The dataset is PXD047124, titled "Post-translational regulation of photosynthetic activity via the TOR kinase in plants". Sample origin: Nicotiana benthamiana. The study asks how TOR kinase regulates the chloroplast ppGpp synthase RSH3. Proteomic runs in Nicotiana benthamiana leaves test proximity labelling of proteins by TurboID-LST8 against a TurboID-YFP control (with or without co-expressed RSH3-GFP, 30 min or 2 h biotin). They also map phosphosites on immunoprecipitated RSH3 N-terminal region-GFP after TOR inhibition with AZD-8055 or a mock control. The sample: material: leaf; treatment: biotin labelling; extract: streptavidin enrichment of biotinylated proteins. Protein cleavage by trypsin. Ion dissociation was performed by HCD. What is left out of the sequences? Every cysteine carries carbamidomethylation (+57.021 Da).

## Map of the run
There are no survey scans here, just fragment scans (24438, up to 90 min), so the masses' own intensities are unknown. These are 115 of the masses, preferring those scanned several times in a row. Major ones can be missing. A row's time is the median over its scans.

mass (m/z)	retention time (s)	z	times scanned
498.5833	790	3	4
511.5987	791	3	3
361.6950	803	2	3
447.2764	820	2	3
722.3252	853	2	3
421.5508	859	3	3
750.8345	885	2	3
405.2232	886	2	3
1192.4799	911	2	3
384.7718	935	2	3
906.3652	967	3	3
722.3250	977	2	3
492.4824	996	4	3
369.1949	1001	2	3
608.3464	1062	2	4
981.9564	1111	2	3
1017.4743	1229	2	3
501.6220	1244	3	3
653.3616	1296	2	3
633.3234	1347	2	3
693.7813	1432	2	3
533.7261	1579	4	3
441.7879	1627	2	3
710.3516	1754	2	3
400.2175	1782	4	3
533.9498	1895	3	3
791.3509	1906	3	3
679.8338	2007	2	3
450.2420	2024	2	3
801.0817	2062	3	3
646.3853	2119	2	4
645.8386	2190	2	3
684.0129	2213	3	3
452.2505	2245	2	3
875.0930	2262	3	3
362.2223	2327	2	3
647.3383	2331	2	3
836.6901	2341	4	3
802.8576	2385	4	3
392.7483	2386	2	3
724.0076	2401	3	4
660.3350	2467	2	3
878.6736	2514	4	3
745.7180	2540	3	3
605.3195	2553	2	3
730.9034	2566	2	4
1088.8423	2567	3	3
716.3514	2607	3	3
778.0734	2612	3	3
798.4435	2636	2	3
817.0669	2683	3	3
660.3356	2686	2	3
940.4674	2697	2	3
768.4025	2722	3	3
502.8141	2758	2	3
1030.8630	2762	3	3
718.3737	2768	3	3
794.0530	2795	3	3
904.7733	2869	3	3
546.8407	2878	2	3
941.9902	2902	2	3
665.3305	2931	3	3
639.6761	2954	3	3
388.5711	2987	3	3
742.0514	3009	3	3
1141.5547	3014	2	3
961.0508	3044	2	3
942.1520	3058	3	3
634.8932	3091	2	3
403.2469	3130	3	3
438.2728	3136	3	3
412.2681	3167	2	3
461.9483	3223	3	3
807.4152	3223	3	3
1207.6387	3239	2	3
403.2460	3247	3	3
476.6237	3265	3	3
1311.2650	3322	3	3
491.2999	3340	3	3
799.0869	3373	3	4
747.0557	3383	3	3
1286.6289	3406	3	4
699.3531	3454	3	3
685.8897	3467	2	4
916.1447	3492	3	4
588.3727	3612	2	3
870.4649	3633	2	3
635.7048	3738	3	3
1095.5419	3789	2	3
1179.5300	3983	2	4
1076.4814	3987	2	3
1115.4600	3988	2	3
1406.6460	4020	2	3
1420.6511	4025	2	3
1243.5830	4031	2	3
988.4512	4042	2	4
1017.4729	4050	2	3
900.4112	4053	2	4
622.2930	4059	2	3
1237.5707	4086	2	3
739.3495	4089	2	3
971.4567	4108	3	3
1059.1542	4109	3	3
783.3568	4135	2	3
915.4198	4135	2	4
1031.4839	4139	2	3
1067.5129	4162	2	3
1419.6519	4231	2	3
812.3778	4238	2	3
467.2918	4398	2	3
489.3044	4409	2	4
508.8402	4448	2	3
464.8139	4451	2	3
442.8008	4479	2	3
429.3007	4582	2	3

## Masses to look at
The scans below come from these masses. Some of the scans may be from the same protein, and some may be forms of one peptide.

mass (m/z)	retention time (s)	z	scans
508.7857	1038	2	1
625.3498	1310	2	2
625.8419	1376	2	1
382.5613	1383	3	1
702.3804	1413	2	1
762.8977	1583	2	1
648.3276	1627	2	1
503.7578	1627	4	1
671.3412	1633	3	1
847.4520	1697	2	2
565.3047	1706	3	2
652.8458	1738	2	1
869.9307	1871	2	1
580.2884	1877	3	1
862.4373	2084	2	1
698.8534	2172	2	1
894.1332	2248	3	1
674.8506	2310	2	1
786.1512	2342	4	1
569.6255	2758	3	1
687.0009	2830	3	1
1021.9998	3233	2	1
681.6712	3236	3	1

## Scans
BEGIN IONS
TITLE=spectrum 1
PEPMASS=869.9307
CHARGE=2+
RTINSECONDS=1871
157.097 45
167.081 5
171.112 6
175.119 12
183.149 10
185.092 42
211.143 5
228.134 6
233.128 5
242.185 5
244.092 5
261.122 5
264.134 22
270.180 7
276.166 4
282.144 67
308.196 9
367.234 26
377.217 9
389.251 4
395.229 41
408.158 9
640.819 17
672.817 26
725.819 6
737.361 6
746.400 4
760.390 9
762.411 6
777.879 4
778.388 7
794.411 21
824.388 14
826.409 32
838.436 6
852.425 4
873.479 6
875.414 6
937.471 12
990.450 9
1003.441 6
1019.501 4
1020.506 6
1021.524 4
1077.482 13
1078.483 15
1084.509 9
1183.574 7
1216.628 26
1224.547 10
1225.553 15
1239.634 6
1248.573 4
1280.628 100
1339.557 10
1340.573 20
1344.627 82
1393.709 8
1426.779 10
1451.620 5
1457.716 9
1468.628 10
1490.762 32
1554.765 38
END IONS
Peptide: SPPLPYM[Oxidation]LSSM[Oxidation]LQSR
How sure: 99%
Fragment ions:
157.097 → a2
167.081 → b2-H2O
175.119 → y1
183.149 → int(PL-CO)
185.092 → b2
211.143 → int(PL)
233.128 → int(PY-CO)
261.122 → int(PY)
264.134 → b3-H2O
282.144 → b3
308.196 → int(PPL)
367.234 → a4
377.217 → b4-H2O
395.229 → b4
408.158 → int(PYM[Oxidation])
640.819 → y11-CH4SO²⁺
672.817 → y11²⁺
737.361 → y6
760.390 → y7-CH4SO
777.879 → y13²⁺
794.411 → y14-CH4SO²⁺
824.388 → y7
826.409 → y14²⁺
873.479 → y8-CH4SO
937.471 → y8
1020.506 → y9-CH4SO
1084.509 → y9
1183.574 → y10-CH4SO
1280.628 → y11-CH4SO
1344.627 → y11
1393.709 → y12-CH4SO
1457.716 → y12
1490.762 → y13-CH4SO
1554.765 → y13

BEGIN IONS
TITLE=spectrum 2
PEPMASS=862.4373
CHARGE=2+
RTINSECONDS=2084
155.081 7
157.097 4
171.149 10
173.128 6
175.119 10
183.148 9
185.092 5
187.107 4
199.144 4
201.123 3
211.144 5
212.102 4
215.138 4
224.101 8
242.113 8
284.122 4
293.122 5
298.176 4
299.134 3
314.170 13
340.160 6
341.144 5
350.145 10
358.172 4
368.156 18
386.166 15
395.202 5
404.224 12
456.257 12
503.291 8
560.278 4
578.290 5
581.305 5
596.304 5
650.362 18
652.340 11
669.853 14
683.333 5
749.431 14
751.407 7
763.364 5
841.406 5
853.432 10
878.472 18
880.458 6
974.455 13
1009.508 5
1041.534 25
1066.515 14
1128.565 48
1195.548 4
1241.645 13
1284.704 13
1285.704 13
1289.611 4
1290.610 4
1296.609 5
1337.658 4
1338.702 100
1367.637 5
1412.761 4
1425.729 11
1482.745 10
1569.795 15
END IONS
Peptide: GPSGSPLSYEVFVTQR
How sure: 99%
Fragment ions:
155.081 → b2
157.097 → int(PS-CO)
173.128 → int(LS-CO)
175.119 → y1
183.148 → int(PL-CO)
185.092 → int(PS)
201.123 → int(LS)
211.144 → int(PL)
224.101 → b3-H2O
242.113 → b3
298.176 → int(SPL)
299.134 → b4
358.172 → a5
368.156 → b5-H2O
386.166 → b5
404.224 → y3
503.291 → y4
578.290 → b7-H2O
596.304 → b7
650.362 → y5
669.853 → y11²⁺
683.333 → b8
749.431 → y6
853.432 → precursor-H2O²⁺
878.472 → y7
1041.534 → y8
1128.565 → y9
1241.645 → y10
1338.702 → y11
1425.729 → y12
1482.745 → y13
1569.795 → y14

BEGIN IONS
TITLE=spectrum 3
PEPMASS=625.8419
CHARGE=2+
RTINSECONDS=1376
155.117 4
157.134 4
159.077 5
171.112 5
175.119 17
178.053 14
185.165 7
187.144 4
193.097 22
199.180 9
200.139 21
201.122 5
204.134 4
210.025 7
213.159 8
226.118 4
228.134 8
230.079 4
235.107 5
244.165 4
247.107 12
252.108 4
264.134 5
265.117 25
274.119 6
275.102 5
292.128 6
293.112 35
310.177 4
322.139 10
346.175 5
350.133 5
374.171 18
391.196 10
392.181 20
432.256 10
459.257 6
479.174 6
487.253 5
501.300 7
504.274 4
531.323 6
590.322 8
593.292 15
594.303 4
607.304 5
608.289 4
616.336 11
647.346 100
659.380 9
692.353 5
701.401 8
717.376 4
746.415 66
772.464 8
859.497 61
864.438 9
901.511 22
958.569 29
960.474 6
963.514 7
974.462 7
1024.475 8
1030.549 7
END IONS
Peptide: Q[Deamidated]YVLVGSAGTVR
How sure: 98%
Fragment ions:
159.077 → int(SA)
175.119 → y1
185.165 → int(VL-CO)
201.122 → int(TV)
213.159 → int(VL)
265.117 → a2
275.102 → b2-H2O
293.112 → b2
374.171 → b3-H2O
392.181 → b3
432.256 → y4
487.253 → b4-H2O
590.322 → y6
647.346 → y7
746.415 → y8
859.497 → y9
958.569 → y10

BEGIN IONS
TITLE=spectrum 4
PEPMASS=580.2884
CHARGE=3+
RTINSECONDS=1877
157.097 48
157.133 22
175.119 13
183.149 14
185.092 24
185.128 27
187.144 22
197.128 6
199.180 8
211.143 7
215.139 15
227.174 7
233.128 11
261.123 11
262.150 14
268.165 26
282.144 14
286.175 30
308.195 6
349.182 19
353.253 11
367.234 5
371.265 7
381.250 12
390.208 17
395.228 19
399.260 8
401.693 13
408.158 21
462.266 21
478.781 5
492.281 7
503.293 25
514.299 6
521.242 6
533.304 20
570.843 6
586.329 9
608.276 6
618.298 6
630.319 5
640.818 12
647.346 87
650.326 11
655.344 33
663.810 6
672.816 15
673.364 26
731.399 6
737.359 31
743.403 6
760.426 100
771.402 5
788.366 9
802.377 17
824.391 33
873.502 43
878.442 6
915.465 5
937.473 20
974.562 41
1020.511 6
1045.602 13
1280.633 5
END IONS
The same neutral mass as scan 1, at another charge and at about the same time. The peaks in common include that scan's b2, b3, b4, y1, y6, y7, y8 and y11²⁺.
Peptide: SPPLPYM[Oxidation]LSSM[Oxidation]LQSR
How sure: 99%
Fragment ions:
157.097 → a2
175.119 → y1
185.092 → b2
262.150 → y2
282.144 → b3
308.195 → int(PPL)
367.234 → a4
390.208 → y3
395.228 → b4
408.158 → int(PYM[Oxidation])
492.281 → b5
503.293 → y4
521.242 → int(LPYM[Oxidation])
586.329 → y5-CH4SO
608.276 → int(PYM[Oxidation]LS)
618.298 → int(PLPYM[Oxidation])
640.818 → y11-CH4SO²⁺
650.326 → y5
655.344 → b6
663.810 → y11-H2O²⁺
672.816 → y11²⁺
673.364 → y6-CH4SO
737.359 → y6
802.377 → b7
824.391 → y7
915.465 → b8
937.473 → y8
1020.511 → y9-CH4SO
1280.633 → y11-CH4SO

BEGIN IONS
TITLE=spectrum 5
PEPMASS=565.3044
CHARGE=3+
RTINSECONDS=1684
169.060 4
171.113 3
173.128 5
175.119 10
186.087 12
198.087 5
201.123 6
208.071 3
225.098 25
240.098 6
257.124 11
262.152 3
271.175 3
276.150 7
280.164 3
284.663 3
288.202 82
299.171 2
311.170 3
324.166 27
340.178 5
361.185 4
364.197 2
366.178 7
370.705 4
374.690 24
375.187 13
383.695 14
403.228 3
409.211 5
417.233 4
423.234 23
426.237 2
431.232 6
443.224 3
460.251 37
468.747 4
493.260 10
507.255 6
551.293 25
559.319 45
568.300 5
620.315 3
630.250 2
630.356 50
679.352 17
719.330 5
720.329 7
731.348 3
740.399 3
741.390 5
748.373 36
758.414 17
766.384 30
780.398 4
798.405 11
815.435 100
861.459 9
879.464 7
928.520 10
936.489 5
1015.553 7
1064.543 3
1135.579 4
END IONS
Peptide: SHVVQQSIGQAVGDLR
How sure: 99%
Fragment ions:
171.113 → int(IG)
173.128 → int(SI-CO)
175.119 → y1
186.087 → int(GQ)
201.123 → int(SI)
225.098 → b2
257.124 → int(QQ)
271.175 → y2-NH3
276.150 → b5²⁺
280.164 → y5²⁺
288.202 → y2
299.171 → int(IGQ)
324.166 → b3
340.178 → b6²⁺
370.705 → y7-H2O²⁺
374.690 → b7-H2O²⁺
383.695 → b7²⁺
403.228 → y3
423.234 → b4
431.232 → b8-H2O²⁺
443.224 → y4-NH3
460.251 → y4
468.747 → b9²⁺
551.293 → b5
559.319 → y5
568.300 → b11²⁺
630.356 → y6
679.352 → b6
740.399 → y7-H2O
741.390 → y7-NH3
748.373 → b7-H2O
758.414 → y7
766.384 → b7
798.405 → y8-NH3
815.435 → y8
861.459 → b8-H2O
879.464 → b8
928.520 → y9
936.489 → b9
1015.553 → y10
1064.543 → b10
1135.579 → b11

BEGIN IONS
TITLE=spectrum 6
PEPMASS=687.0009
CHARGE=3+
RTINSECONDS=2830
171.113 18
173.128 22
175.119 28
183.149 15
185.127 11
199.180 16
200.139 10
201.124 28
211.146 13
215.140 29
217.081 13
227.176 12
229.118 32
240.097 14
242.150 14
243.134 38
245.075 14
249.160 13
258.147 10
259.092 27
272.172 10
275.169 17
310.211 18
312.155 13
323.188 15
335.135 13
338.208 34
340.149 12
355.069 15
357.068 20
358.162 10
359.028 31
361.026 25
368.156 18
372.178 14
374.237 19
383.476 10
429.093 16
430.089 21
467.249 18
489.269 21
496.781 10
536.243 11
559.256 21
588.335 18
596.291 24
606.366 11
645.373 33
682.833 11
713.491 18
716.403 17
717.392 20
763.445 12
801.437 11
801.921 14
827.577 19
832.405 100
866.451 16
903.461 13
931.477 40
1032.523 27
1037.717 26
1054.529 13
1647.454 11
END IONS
Peptide: [Gln->pyro-Glu]-QLIEEVANM[Oxidation]TVDEVDVQK
How sure: 99%
Fragment ions:
258.147 → y2-NH3
275.169 → y2
310.211 → a3
338.208 → b3
340.149 → int(EEV-H2O)
358.162 → int(EEV)
372.178 → int(IEE)
374.237 → y3
467.249 → b4
489.269 → y4
588.335 → y5
596.291 → b5
682.833 → y12²⁺
832.405 → y7
931.477 → y8
1032.523 → y9

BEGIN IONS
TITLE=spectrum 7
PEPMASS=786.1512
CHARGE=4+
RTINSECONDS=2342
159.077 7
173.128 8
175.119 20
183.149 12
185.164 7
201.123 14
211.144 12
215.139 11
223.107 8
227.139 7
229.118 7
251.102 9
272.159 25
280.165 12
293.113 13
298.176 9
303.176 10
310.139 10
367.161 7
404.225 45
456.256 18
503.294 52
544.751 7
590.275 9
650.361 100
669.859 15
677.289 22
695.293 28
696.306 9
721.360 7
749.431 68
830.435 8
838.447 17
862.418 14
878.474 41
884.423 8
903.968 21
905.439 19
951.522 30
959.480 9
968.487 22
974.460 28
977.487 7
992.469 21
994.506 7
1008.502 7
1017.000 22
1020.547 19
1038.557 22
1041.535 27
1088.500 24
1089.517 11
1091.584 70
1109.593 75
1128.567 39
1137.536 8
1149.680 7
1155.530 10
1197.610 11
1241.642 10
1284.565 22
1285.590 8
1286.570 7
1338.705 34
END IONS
Relative to scan 2, this peptide measures about 1417.72 Da heavier. Shared peaks include scan 2's y5, y6, y7, y8, y9, y10, y11 and y11²⁺.
Peptide: SAIVTLTHGASAPPDGPSGSPLSYEVFVTQR
How sure: 99%
Fragment ions:
159.077 → b2
173.128 → int(VT-CO)
175.119 → y1
183.149 → int(PL-CO)
201.123 → int(VT)
211.144 → int(PL)
215.139 → int(TL)
223.107 → int(SY-CO)
229.118 → int(EV)
251.102 → int(SY)
272.159 → b3
280.165 → int(SPL-H2O)
293.113 → int(YE)
298.176 → int(SPL)
303.176 → y2
310.139 → int(PPD)
367.161 → int(PPDG)
404.225 → y3
503.294 → y4
650.361 → y5
669.859 → y11²⁺
749.431 → y6
878.474 → y7
951.522 → b10
1017.000 → y19²⁺
1020.547 → b11-H2O
1038.557 → b11
1041.535 → y8
1091.584 → b12-H2O
1109.593 → b12
1128.567 → y9
1241.642 → y10
1338.705 → y11

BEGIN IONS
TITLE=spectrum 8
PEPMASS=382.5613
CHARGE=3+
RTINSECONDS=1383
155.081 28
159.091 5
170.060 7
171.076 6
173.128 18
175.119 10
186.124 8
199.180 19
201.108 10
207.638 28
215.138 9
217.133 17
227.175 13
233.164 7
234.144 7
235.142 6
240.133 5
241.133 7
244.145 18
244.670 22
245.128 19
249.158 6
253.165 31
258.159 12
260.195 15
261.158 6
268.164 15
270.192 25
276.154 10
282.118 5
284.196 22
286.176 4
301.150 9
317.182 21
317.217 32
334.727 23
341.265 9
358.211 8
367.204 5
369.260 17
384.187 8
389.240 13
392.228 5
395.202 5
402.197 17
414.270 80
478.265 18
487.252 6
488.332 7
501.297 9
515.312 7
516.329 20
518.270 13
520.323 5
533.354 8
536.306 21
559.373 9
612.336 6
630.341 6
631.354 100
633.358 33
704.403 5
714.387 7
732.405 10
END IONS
Peptide: IRVFDTPGLK
How sure: 99%
Fragment ions:
155.081 → int(PG)
207.638 → y4²⁺
249.158 → y5-H2O²⁺
253.165 → b2-NH3
258.159 → y5²⁺
260.195 → y2
268.164 → int(PGL)
270.192 → b2
317.217 → y3
341.265 → a3
369.260 → b3
414.270 → y4
488.332 → a4
515.312 → y5
516.329 → b4
518.270 → int(RVFD)
612.336 → y6-H2O
630.341 → y6
631.354 → b5
704.403 → a6
714.387 → b6-H2O
732.405 → b6

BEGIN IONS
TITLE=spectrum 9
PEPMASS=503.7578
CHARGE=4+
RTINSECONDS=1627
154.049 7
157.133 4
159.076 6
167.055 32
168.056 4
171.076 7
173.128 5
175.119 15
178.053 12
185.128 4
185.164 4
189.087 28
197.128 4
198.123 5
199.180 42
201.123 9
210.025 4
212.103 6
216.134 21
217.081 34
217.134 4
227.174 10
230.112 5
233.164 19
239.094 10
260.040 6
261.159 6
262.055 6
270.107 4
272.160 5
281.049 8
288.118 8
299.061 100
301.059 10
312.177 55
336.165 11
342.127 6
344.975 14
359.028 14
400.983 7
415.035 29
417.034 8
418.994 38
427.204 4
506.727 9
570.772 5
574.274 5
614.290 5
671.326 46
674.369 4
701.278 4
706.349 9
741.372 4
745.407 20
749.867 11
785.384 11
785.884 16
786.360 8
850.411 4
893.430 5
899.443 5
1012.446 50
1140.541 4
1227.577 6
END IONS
Peptide: ILSEASALSKPEDPFDHR
How sure: 99%
Fragment ions:
175.119 → y1
199.180 → a2
212.103 → int(ASA-H2O)
227.174 → b2
230.112 → int(ASA)
270.107 → int(SEA-H2O)
272.160 → int(SAL)
288.118 → int(SEA)
312.177 → y2
336.165 → y5²⁺
342.127 → int(PED)
427.204 → y3
506.727 → y8²⁺
570.772 → y9²⁺
574.274 → y4
614.290 → y10²⁺
671.326 → y5
701.278 → int(PEDPFD)
706.349 → y12²⁺
749.867 → y13²⁺
785.384 → y14²⁺
785.884 → y14²⁺ isotope
893.430 → y16²⁺
1012.446 → y8
1140.541 → y9
1227.577 → y10

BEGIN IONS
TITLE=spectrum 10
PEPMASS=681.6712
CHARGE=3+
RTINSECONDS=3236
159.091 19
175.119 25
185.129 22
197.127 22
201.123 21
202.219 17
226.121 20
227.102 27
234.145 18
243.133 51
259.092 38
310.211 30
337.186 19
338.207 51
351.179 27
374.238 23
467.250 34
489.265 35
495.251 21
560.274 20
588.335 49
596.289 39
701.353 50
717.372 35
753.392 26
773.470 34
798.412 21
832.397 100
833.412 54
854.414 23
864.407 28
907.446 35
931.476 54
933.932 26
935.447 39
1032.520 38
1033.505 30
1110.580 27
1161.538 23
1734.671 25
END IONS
Compared with scan 6, this peptide measures about 15.99 Da lighter. Shared peaks include that scan's b4, b5, y3, y4, y5, y7, y8 and y9.
Peptide: [Gln->pyro-Glu]-QLIEEVANMTVDEVDVQK
How sure: 99%
Fragment ions:
197.127 → a2
310.211 → a3
338.207 → b3
374.238 → y3
467.250 → b4
489.265 → y4
588.335 → y5
596.289 → b5
717.372 → y6
832.397 → y7
931.476 → y8
1032.520 → y9

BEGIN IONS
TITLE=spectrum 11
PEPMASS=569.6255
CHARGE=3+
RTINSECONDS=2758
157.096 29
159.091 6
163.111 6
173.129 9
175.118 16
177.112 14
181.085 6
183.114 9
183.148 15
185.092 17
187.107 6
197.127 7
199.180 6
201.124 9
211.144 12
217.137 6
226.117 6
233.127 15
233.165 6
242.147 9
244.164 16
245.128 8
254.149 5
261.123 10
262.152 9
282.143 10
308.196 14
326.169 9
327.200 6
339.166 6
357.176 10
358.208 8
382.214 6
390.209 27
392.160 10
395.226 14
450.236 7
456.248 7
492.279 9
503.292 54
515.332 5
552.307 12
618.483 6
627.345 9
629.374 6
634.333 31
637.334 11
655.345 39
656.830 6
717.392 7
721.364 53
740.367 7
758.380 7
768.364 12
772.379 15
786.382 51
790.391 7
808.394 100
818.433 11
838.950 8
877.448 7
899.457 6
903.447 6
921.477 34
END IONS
Relative to scan 4, the neutral mass is about 31.99 Da lighter. Shared peaks include scan 4's b3, b4, b5, b6, y1, y2, y3 and y4. Moved by the same mass, divided by the ion's charge: that scan's y11²⁺ to 656.830.
Peptide: SPPLPYMLSSMLQSR
How sure: 99%
Fragment ions:
157.096 → a2
173.129 → int(LS-CO)
175.118 → y1
183.114 → int(LS-H2O)
183.148 → int(PL-CO)
185.092 → b2
201.124 → int(LS)
211.144 → int(PL)
233.127 → int(PY-CO)
242.147 → int(LQ)
245.128 → y2-NH3
254.149 → a3
261.123 → int(PY)
262.152 → y2
282.143 → b3
308.196 → int(PPL)
390.209 → y3
392.160 → int(PYM)
395.226 → b4
492.279 → b5
503.292 → y4
627.345 → a6
634.333 → y5
637.334 → b6-H2O
655.345 → b6
656.830 → y11²⁺
721.364 → y6
768.364 → b7-H2O
786.382 → b7
790.391 → y7-H2O
808.394 → y7
899.457 → b8
921.477 → y8

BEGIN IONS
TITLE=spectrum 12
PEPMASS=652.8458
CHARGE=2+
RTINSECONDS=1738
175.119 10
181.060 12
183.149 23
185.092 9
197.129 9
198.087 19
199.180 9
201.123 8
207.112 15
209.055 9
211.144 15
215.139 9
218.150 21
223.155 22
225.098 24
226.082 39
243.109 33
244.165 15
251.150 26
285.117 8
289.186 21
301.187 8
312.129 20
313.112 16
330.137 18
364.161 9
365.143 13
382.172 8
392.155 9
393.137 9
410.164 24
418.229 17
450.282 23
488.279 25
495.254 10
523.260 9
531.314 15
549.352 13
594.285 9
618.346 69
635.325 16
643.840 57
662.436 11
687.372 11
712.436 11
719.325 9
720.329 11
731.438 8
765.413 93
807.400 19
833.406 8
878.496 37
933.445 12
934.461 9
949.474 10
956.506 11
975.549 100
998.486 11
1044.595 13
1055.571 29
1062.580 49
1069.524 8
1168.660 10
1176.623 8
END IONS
Peptide: QNSPLFSLEAAK
How sure: 99%
Fragment ions:
183.149 → int(PL-CO)
185.092 → int(SP)
201.123 → y2-NH3
211.144 → int(PL)
218.150 → y2
225.098 → b2-H2O
226.082 → b2-NH3
243.109 → b2
289.186 → y3
312.129 → b3-H2O
313.112 → b3-NH3
330.137 → b3
410.164 → b4-NH3
418.229 → y4
488.279 → y9²⁺
531.314 → y5
618.346 → y6
643.840 → precursor-H2O²⁺
687.372 → int(PLFSLE)
765.413 → y7
878.496 → y8
975.549 → y9
998.486 → b9-H2O
1062.580 → y10
1069.524 → b10-H2O
1176.623 → y11

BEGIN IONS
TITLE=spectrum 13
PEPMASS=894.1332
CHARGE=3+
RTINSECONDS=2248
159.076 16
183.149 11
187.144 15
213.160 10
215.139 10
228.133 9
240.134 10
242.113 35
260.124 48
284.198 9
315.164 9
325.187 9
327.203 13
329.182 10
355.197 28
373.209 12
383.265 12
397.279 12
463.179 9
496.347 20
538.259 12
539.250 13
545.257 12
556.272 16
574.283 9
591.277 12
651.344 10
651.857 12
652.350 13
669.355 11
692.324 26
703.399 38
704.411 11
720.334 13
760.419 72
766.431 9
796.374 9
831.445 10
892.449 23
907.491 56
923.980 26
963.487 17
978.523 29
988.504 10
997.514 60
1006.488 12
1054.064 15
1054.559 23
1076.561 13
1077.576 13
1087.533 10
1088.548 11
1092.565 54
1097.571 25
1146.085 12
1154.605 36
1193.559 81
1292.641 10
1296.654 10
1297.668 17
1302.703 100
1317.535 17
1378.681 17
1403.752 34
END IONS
Peptide: SATINSIFGEEKTPINAFGPATTSVK
How sure: 99%
Fragment ions:
159.076 → b2
187.144 → int(TI-CO)
215.139 → int(TI)
228.133 → int(IN)
242.113 → b3-H2O
260.124 → b3
315.164 → int(INS)
325.187 → int(PIN)
327.203 → int(KTP)
329.182 → int(TIN)
355.197 → b4-H2O
373.209 → b4
463.179 → int(FGEE)
556.272 → b6-H2O
574.283 → b6
651.857 → y13²⁺
669.355 → b7-H2O
703.399 → y7
760.419 → y8
766.431 → y15²⁺
907.491 → y9
923.980 → y18²⁺
978.523 → y10
988.504 → y19-H2O²⁺
997.514 → y19²⁺
1054.064 → y20²⁺
1054.559 → y20²⁺ isotope
1092.565 → y11
1097.571 → y21²⁺
1146.085 → y22-NH3²⁺
1154.605 → y22²⁺
1302.703 → y13
1378.681 → b13
1403.752 → y14

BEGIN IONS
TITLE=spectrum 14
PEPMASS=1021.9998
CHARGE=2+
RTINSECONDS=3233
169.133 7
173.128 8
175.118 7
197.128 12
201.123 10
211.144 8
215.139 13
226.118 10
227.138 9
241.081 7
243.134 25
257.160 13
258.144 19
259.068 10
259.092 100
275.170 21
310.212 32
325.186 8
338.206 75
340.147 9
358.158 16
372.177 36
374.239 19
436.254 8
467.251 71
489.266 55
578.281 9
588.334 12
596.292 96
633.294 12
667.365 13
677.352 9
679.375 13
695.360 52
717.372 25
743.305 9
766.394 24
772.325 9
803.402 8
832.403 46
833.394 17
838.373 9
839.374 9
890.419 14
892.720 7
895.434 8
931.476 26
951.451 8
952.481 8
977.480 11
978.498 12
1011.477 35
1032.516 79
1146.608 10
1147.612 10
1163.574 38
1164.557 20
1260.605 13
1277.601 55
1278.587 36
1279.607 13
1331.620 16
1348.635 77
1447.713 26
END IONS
Same neutral mass as scan 10, at another charge and at about the same time. The peaks in common include scan 10's b5, y3, y4, y5, y6, y7, y8 and y9.
Peptide: [Gln->pyro-Glu]-QLIEEVANMTVDEVDVQK
How sure: 99%
Fragment ions:
173.128 → int(TV-CO)
197.128 → a2
201.123 → int(TV)
215.139 → int(IE-CO)
241.081 → int(EE-H2O)
243.134 → int(IE)
257.160 → y2-H2O
258.144 → y2-NH3
259.092 → int(EE)
275.170 → y2
310.212 → a3
338.206 → b3
340.147 → int(EEV-H2O)
358.158 → int(EEV)
372.177 → int(IEE)
374.239 → y3
467.251 → b4
489.266 → y4
578.281 → b5-H2O
588.334 → y5
596.292 → b5
667.365 → a6
677.352 → b6-H2O
695.360 → b6
717.372 → y6
766.394 → b7
832.403 → y7
931.476 → y8
1011.477 → b9
1032.516 → y9
1277.601 → y11
1331.620 → y12-NH3
1348.635 → y12
1447.713 → y13

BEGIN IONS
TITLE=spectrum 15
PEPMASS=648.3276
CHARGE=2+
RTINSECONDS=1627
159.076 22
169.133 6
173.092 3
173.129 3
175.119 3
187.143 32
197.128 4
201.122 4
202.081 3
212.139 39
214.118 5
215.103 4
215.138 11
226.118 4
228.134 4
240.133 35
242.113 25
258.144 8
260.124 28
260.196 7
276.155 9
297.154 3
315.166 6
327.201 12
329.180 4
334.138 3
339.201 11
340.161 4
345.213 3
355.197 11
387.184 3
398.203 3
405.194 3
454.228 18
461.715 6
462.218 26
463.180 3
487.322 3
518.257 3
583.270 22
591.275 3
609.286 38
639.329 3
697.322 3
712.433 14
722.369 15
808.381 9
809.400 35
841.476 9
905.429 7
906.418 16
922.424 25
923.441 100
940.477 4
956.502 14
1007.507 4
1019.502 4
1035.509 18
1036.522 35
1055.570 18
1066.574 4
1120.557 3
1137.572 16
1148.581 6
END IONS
Peptide: SATINSIFGEEK
How sure: 99%
Fragment ions:
159.076 → b2
173.092 → int(AT)
173.129 → int(SI-CO)
187.143 → int(TI-CO)
197.128 → int(TI-H2O)
201.122 → int(SI)
202.081 → int(NS)
215.138 → int(TI)
228.134 → int(IN)
242.113 → b3-H2O
258.144 → y2-H2O
260.124 → b3
276.155 → y2
297.154 → int(INS-H2O)
315.166 → int(INS)
329.180 → int(TIN)
334.138 → int(FGE)
355.197 → b4-H2O
387.184 → y3-H2O
405.194 → y3
462.218 → y4
463.180 → int(FGEE)
591.275 → y5-H2O
609.286 → y5
722.369 → y6
809.400 → y7
905.429 → y8-H2O
906.418 → y8-NH3
923.441 → y8
1019.502 → y9-NH3
1036.522 → y9
1120.557 → y10-NH3
1137.572 → y10

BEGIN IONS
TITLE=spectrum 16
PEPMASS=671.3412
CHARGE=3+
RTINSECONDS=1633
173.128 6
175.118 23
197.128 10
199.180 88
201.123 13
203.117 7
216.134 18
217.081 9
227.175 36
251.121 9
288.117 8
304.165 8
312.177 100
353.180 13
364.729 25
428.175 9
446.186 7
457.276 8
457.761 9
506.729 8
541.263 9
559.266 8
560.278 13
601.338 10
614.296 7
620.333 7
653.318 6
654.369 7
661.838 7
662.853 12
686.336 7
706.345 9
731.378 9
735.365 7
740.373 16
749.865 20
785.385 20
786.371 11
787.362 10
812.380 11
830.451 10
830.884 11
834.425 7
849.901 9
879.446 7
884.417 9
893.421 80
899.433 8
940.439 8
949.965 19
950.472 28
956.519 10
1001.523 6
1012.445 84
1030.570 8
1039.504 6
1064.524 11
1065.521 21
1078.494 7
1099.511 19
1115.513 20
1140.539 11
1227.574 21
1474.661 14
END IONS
Same neutral mass as scan 9, at another charge and at about the same time. Shared peaks include scan 9's y8, y8²⁺, y9, y10, y12²⁺, y13²⁺, y14²⁺ and y16²⁺.
Peptide: ILSEASALSKPEDPFDHR
How sure: 99%
Fragment ions:
173.128 → int(LS-CO)
175.118 → y1
199.180 → a2
201.123 → int(LS)
216.134 → int(SK)
217.081 → int(SE)
227.175 → b2
288.117 → int(SEA)
312.177 → y2
506.729 → y8²⁺
653.318 → y5-H2O
706.345 → y12²⁺
749.865 → y13²⁺
785.385 → y14²⁺
849.901 → y15²⁺
884.417 → y16-H2O²⁺
893.421 → y16²⁺
949.965 → y17²⁺
950.472 → y17²⁺ isotope
1012.445 → y8
1140.539 → y9
1227.574 → y10

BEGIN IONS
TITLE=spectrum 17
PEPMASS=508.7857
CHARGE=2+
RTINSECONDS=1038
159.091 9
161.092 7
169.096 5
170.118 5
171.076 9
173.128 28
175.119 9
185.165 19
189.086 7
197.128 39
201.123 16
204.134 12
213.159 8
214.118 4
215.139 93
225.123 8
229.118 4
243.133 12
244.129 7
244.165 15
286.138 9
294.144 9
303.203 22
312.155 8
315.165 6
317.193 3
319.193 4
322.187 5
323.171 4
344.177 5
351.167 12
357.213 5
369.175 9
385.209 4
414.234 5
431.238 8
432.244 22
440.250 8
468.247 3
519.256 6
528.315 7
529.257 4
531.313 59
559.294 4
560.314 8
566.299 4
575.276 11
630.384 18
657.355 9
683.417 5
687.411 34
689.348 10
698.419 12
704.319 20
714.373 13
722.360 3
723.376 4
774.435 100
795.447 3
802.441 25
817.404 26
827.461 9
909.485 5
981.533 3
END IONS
Peptide: EISGVVEGVK
How sure: 99%
Fragment ions:
173.128 → int(IS-CO)
201.123 → int(IS)
215.139 → a2
225.123 → b2-H2O
229.118 → int(VE)
243.133 → b2
244.129 → int(SGV)
286.138 → int(VEG)
303.203 → y3
312.155 → b3-H2O
357.213 → int(ISGV)
369.175 → b4-H2O
385.209 → int(GVVE)
414.234 → y4-H2O
432.244 → y4
468.247 → b5-H2O
531.313 → y5
630.384 → y6
687.411 → y7
714.373 → b7
774.435 → y8

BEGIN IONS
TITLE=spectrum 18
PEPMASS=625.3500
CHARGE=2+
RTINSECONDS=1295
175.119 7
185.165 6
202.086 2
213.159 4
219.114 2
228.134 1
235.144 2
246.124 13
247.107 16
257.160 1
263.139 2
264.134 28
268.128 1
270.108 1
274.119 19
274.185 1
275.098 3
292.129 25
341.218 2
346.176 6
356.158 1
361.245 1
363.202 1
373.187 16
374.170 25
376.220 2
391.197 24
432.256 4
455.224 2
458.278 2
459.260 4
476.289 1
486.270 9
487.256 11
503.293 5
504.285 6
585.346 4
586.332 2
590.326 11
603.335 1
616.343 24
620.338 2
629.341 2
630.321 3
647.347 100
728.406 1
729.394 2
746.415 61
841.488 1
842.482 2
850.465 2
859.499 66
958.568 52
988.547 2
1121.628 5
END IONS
Compared with scan 3, this peptide measures about 0.98 Da lighter. Shared peaks include scan 3's y1, y4, y6, y7, y8, y9 and y10. Shifted by that mass: scan 3's b2 to 292.129, b3 to 391.197.
Peptide: QYVLVGSAGTVR
How sure: 99%
Fragment ions:
175.119 → y1
185.165 → int(VL-CO)
213.159 → int(VL)
235.144 → int(YV-CO)
257.160 → y2-NH3
263.139 → int(YV)
264.134 → a2
274.119 → b2-H2O
274.185 → y2
292.129 → b2
363.202 → a3
373.187 → b3-H2O
374.170 → b3-NH3
376.220 → int(YVL)
391.197 → b3
432.256 → y4
476.289 → a4
486.270 → b4-H2O
487.256 → b4-NH3
503.293 → y5
504.285 → b4
590.326 → y6
616.343 → precursor-H2O²⁺
629.341 → y7-H2O
630.321 → y7-NH3
647.347 → y7
728.406 → y8-H2O
729.394 → b7-H2O
746.415 → y8
841.488 → y9-H2O
859.499 → y9
958.568 → y10
1121.628 → y11

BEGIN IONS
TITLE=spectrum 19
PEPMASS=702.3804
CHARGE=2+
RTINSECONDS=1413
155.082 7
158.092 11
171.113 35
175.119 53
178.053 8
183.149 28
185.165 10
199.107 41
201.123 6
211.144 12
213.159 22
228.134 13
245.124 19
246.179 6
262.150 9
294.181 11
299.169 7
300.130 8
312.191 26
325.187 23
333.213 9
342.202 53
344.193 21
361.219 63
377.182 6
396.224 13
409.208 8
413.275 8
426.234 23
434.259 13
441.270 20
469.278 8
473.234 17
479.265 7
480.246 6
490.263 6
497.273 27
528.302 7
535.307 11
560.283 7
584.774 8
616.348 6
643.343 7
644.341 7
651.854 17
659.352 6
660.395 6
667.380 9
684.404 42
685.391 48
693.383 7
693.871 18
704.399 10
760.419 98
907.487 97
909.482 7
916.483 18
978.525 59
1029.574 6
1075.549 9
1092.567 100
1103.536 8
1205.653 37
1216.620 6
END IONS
Relative to scan 13, the neutral mass is about 1276.63 Da lighter. The peaks in common include that scan's y8, y9, y10, y11 and y13²⁺.
Peptide: TPINAFGPATTSVK
How sure: 99%
Fragment ions:
155.082 → int(GP)
171.113 → a2
183.149 → int(PI-CO)
199.107 → b2
211.144 → int(PI)
228.134 → int(IN)
246.179 → y2
294.181 → b3-H2O
299.169 → int(INA)
312.191 → b3
325.187 → int(PIN)
333.213 → y3
396.224 → int(PINA)
409.208 → b4-NH3
426.234 → b4
434.259 → y4
469.278 → a5
479.265 → b5-H2O
480.246 → b5-NH3
497.273 → b5
535.307 → y5
616.348 → a6
643.343 → y13-NH3²⁺
644.341 → b6
651.854 → y13²⁺
685.391 → y7-H2O
693.871 → precursor-NH3²⁺
760.419 → y8
907.487 → y9
978.525 → y10
1075.549 → y11-NH3
1092.567 → y11
1205.653 → y12

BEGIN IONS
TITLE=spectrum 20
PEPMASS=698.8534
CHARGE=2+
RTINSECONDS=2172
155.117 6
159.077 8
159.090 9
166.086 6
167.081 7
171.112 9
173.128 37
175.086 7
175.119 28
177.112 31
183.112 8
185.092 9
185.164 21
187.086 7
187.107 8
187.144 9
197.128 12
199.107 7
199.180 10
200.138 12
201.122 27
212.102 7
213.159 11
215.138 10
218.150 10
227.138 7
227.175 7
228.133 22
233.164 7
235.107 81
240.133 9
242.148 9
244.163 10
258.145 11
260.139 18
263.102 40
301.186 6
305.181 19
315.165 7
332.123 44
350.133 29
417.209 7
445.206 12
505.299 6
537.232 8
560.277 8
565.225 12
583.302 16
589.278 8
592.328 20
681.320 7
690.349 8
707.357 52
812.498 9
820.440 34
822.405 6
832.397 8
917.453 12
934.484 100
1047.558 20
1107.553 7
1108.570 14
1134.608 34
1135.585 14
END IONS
Peptide: DFSINLDSSISAK
How sure: 99%
Fragment ions:
159.077 → int(SA)
200.138 → y2-H2O
201.122 → y2-NH3
218.150 → y2
228.133 → int(IN)
235.107 → a2
263.102 → b2
305.181 → y3
315.165 → int(SIN)
332.123 → b3-H2O
350.133 → b3
445.206 → b4-H2O
505.299 → y5
592.328 → y6
690.349 → b6
707.357 → y7
820.440 → y8
917.453 → y9-NH3
934.484 → y9
1047.558 → y10
1134.608 → y11

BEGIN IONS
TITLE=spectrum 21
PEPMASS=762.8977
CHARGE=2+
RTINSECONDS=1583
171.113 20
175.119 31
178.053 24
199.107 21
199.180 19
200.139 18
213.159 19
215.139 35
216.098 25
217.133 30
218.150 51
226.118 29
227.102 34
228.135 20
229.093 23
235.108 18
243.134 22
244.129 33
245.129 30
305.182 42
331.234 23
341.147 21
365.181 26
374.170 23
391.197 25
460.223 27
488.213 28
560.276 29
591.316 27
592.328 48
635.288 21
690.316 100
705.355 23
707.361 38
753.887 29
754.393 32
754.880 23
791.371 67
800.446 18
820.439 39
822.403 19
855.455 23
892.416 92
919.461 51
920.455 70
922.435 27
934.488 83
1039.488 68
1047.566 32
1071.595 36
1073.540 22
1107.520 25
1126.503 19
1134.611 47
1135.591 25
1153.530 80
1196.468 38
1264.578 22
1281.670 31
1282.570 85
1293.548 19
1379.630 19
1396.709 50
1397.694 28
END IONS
Against scan 20, the neutral mass is about 128.09 Da heavier. The peaks in common include scan 20's y2, y3, y6, y7, y8, y9, y10 and y11. Shifted by that mass: scan 20's b2 to 391.197 (b3 here).
Peptide: KDFSINLDSSISAK
How sure: 99%
Fragment ions:
200.139 → y2-H2O
218.150 → y2
226.118 → b2-H2O
227.102 → b2-NH3
244.129 → b2
305.182 → y3
374.170 → b3-NH3
391.197 → b3
460.223 → b4-H2O
591.316 → b5
592.328 → y6
705.355 → b6
707.361 → y7
753.887 → precursor-H2O²⁺
754.393 → precursor-NH3²⁺
800.446 → b7-H2O
820.439 → y8
934.488 → y9
1047.566 → y10
1107.520 → b10
1134.611 → y11
1281.670 → y12
1396.709 → y13
Looks chimeric with: FPENFTGCQDLAK [z=2] - b2 245.129, y3 331.234, b4 488.213, y7 791.371, y8 892.416, y9 1039.488, y10 1153.530, b10 1196.468, y11 1282.570, y12 1379.630

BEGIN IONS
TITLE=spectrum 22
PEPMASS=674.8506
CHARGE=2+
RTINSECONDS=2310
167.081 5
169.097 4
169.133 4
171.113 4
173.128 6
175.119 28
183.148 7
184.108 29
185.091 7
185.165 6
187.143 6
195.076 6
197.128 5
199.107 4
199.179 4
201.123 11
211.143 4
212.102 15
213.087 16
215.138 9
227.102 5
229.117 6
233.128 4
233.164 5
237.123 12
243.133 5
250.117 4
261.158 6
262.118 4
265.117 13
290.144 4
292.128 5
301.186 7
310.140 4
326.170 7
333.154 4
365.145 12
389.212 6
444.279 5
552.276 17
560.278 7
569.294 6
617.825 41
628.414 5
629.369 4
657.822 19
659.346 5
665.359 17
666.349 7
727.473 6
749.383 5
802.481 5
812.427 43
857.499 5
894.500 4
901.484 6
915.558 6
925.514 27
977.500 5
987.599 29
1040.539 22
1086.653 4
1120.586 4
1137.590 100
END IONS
Peptide: NPPDIFLYVDR
How sure: 99%
Fragment ions:
175.119 → y1
184.108 → a2
185.091 → int(PD-CO)
195.076 → b2-NH3
201.123 → int(DI-CO)
212.102 → b2
213.087 → int(PD)
229.117 → int(DI)
233.164 → int(IF-CO)
261.158 → int(IF)
290.144 → y2
292.128 → b3-NH3
310.140 → int(PPD)
326.170 → int(PDI)
389.212 → y3
552.276 → y4
569.294 → y9²⁺
617.825 → y10²⁺
665.359 → y5
749.383 → int(PDIFLY)
812.427 → y6
925.514 → y7
1040.539 → y8
1137.590 → y9

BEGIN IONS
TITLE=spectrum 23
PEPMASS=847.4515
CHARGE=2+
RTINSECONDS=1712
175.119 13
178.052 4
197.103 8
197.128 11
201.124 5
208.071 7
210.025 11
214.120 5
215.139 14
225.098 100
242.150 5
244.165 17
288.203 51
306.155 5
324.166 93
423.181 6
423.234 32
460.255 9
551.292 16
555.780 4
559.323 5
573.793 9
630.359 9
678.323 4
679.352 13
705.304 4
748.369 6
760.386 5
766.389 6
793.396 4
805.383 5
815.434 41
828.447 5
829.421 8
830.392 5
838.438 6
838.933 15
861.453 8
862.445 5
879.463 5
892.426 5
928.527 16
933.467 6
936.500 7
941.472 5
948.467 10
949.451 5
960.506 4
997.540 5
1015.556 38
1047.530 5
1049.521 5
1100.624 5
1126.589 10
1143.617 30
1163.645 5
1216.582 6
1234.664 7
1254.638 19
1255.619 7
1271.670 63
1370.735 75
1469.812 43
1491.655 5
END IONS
Same neutral mass as scan 5, in a different charge state and at about the same time. Recurring here: scan 5's y1, y2, y4, y5, y6, y8, y9 and y10.
Peptide: SHVVQQSIGQAVGDLR
How sure: 99%
Fragment ions:
175.119 → y1
197.103 → a2
201.124 → int(SI)
225.098 → b2
288.203 → y2
306.155 → b3-H2O
324.166 → b3
423.234 → b4
460.255 → y4
551.292 → b5
559.323 → y5
630.359 → y6
679.352 → b6
748.369 → b7-H2O
760.386 → b15²⁺
766.389 → b7
815.434 → y8
838.438 → precursor-H2O²⁺
838.933 → precursor-NH3²⁺
861.453 → b8-H2O
862.445 → b8-NH3
879.463 → b8
928.527 → y9
936.500 → b9
997.540 → y10-H2O
1015.556 → y10
1047.530 → b10-NH3
1126.589 → y11-NH3
1143.617 → y11
1234.664 → b12
1254.638 → y12-NH3
1271.670 → y12
1370.735 → y13
1469.812 → y14

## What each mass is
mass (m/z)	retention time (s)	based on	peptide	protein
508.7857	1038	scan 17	EISGVVEGVK	Translocase of chloroplast 159, chloroplastic-like (A0AC58TTH2)
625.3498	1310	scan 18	QYVLVGSAGTVR	a variant or close relative of Translocase of chloroplast 159, chloroplastic-like (A0AC58TTH2)
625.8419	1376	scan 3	Q[Deamidated]YVLVGSAGTVR	a variant or close relative of Translocase of chloroplast 159, chloroplastic-like (A0AC58TTH2)
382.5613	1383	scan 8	IRVFDTPGLK	Translocase of chloroplast 159, chloroplastic-like (A0AC58TTH2)
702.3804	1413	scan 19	TPINAFGPATTSVK	Translocase of chloroplast 159, chloroplastic-like (A0AC58TTH2)
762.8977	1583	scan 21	KDFSINLDSSISAK	Translocase of chloroplast 159, chloroplastic-like (A0AC58TTH2)
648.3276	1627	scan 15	SATINSIFGEEK	Translocase of chloroplast 159, chloroplastic-like (A0AC58TTH2)
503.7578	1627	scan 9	ILSEASALSKPEDPFDHR	Translocase of chloroplast 159, chloroplastic-like (A0AC58TTH2)
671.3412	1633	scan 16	ILSEASALSKPEDPFDHR	Translocase of chloroplast 159, chloroplastic-like (A0AC58TTH2)
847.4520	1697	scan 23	SHVVQQSIGQAVGDLR	Translocase of chloroplast 159, chloroplastic-like (A0AC58TTH2)
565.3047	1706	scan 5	SHVVQQSIGQAVGDLR	Translocase of chloroplast 159, chloroplastic-like (A0AC58TTH2)
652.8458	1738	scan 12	QNSPLFSLEAAK	Translocase of chloroplast 159, chloroplastic-like (A0AC58TTH2)
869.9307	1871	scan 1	SPPLPYM[Oxidation]LSSM[Oxidation]LQSR	Translocase of chloroplast 159, chloroplastic-like (A0AC58TTH2)
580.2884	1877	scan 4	SPPLPYM[Oxidation]LSSM[Oxidation]LQSR	Translocase of chloroplast 159, chloroplastic-like (A0AC58TTH2)
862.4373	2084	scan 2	GPSGSPLSYEVFVTQR	Translocase of chloroplast 159, chloroplastic-like (A0AC58TTH2)
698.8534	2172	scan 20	DFSINLDSSISAK	Translocase of chloroplast 159, chloroplastic-like (A0AC58TTH2)
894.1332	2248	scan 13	SATINSIFGEEKTPINAFGPATTSVK	Translocase of chloroplast 159, chloroplastic-like (A0AC58TTH2)
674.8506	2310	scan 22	NPPDIFLYVDR	Translocase of chloroplast 159, chloroplastic-like (A0AC58TTH2)
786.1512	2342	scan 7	SAIVTLTHGASAPPDGPSGSPLSYEVFVTQR	Translocase of chloroplast 159, chloroplastic-like (A0AC58TTH2)
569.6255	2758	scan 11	SPPLPYMLSSMLQSR	Translocase of chloroplast 159, chloroplastic-like (A0AC58TTH2)
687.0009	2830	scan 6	[Gln->pyro-Glu]-QLIEEVANM[Oxidation]TVDEVDVQK	Translocase of chloroplast 159, chloroplastic-like (A0AC58TTH2)
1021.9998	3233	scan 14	[Gln->pyro-Glu]-QLIEEVANMTVDEVDVQK	Translocase of chloroplast 159, chloroplastic-like (A0AC58TTH2)
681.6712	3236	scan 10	[Gln->pyro-Glu]-QLIEEVANMTVDEVDVQK	Translocase of chloroplast 159, chloroplastic-like (A0AC58TTH2)

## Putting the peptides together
- Scans 1, 2, 3, 4, 5, 6, 7, 8, 9, 10, 11, 12, 13, 14, 15, 16, 17, 18, 19, 20, 21, 22 and 23: 16 peptides of Translocase of chloroplast 159, chloroplastic-like (LOC142161645, A0AC58TTH2, Nicotiana tabacum) or of its close relatives.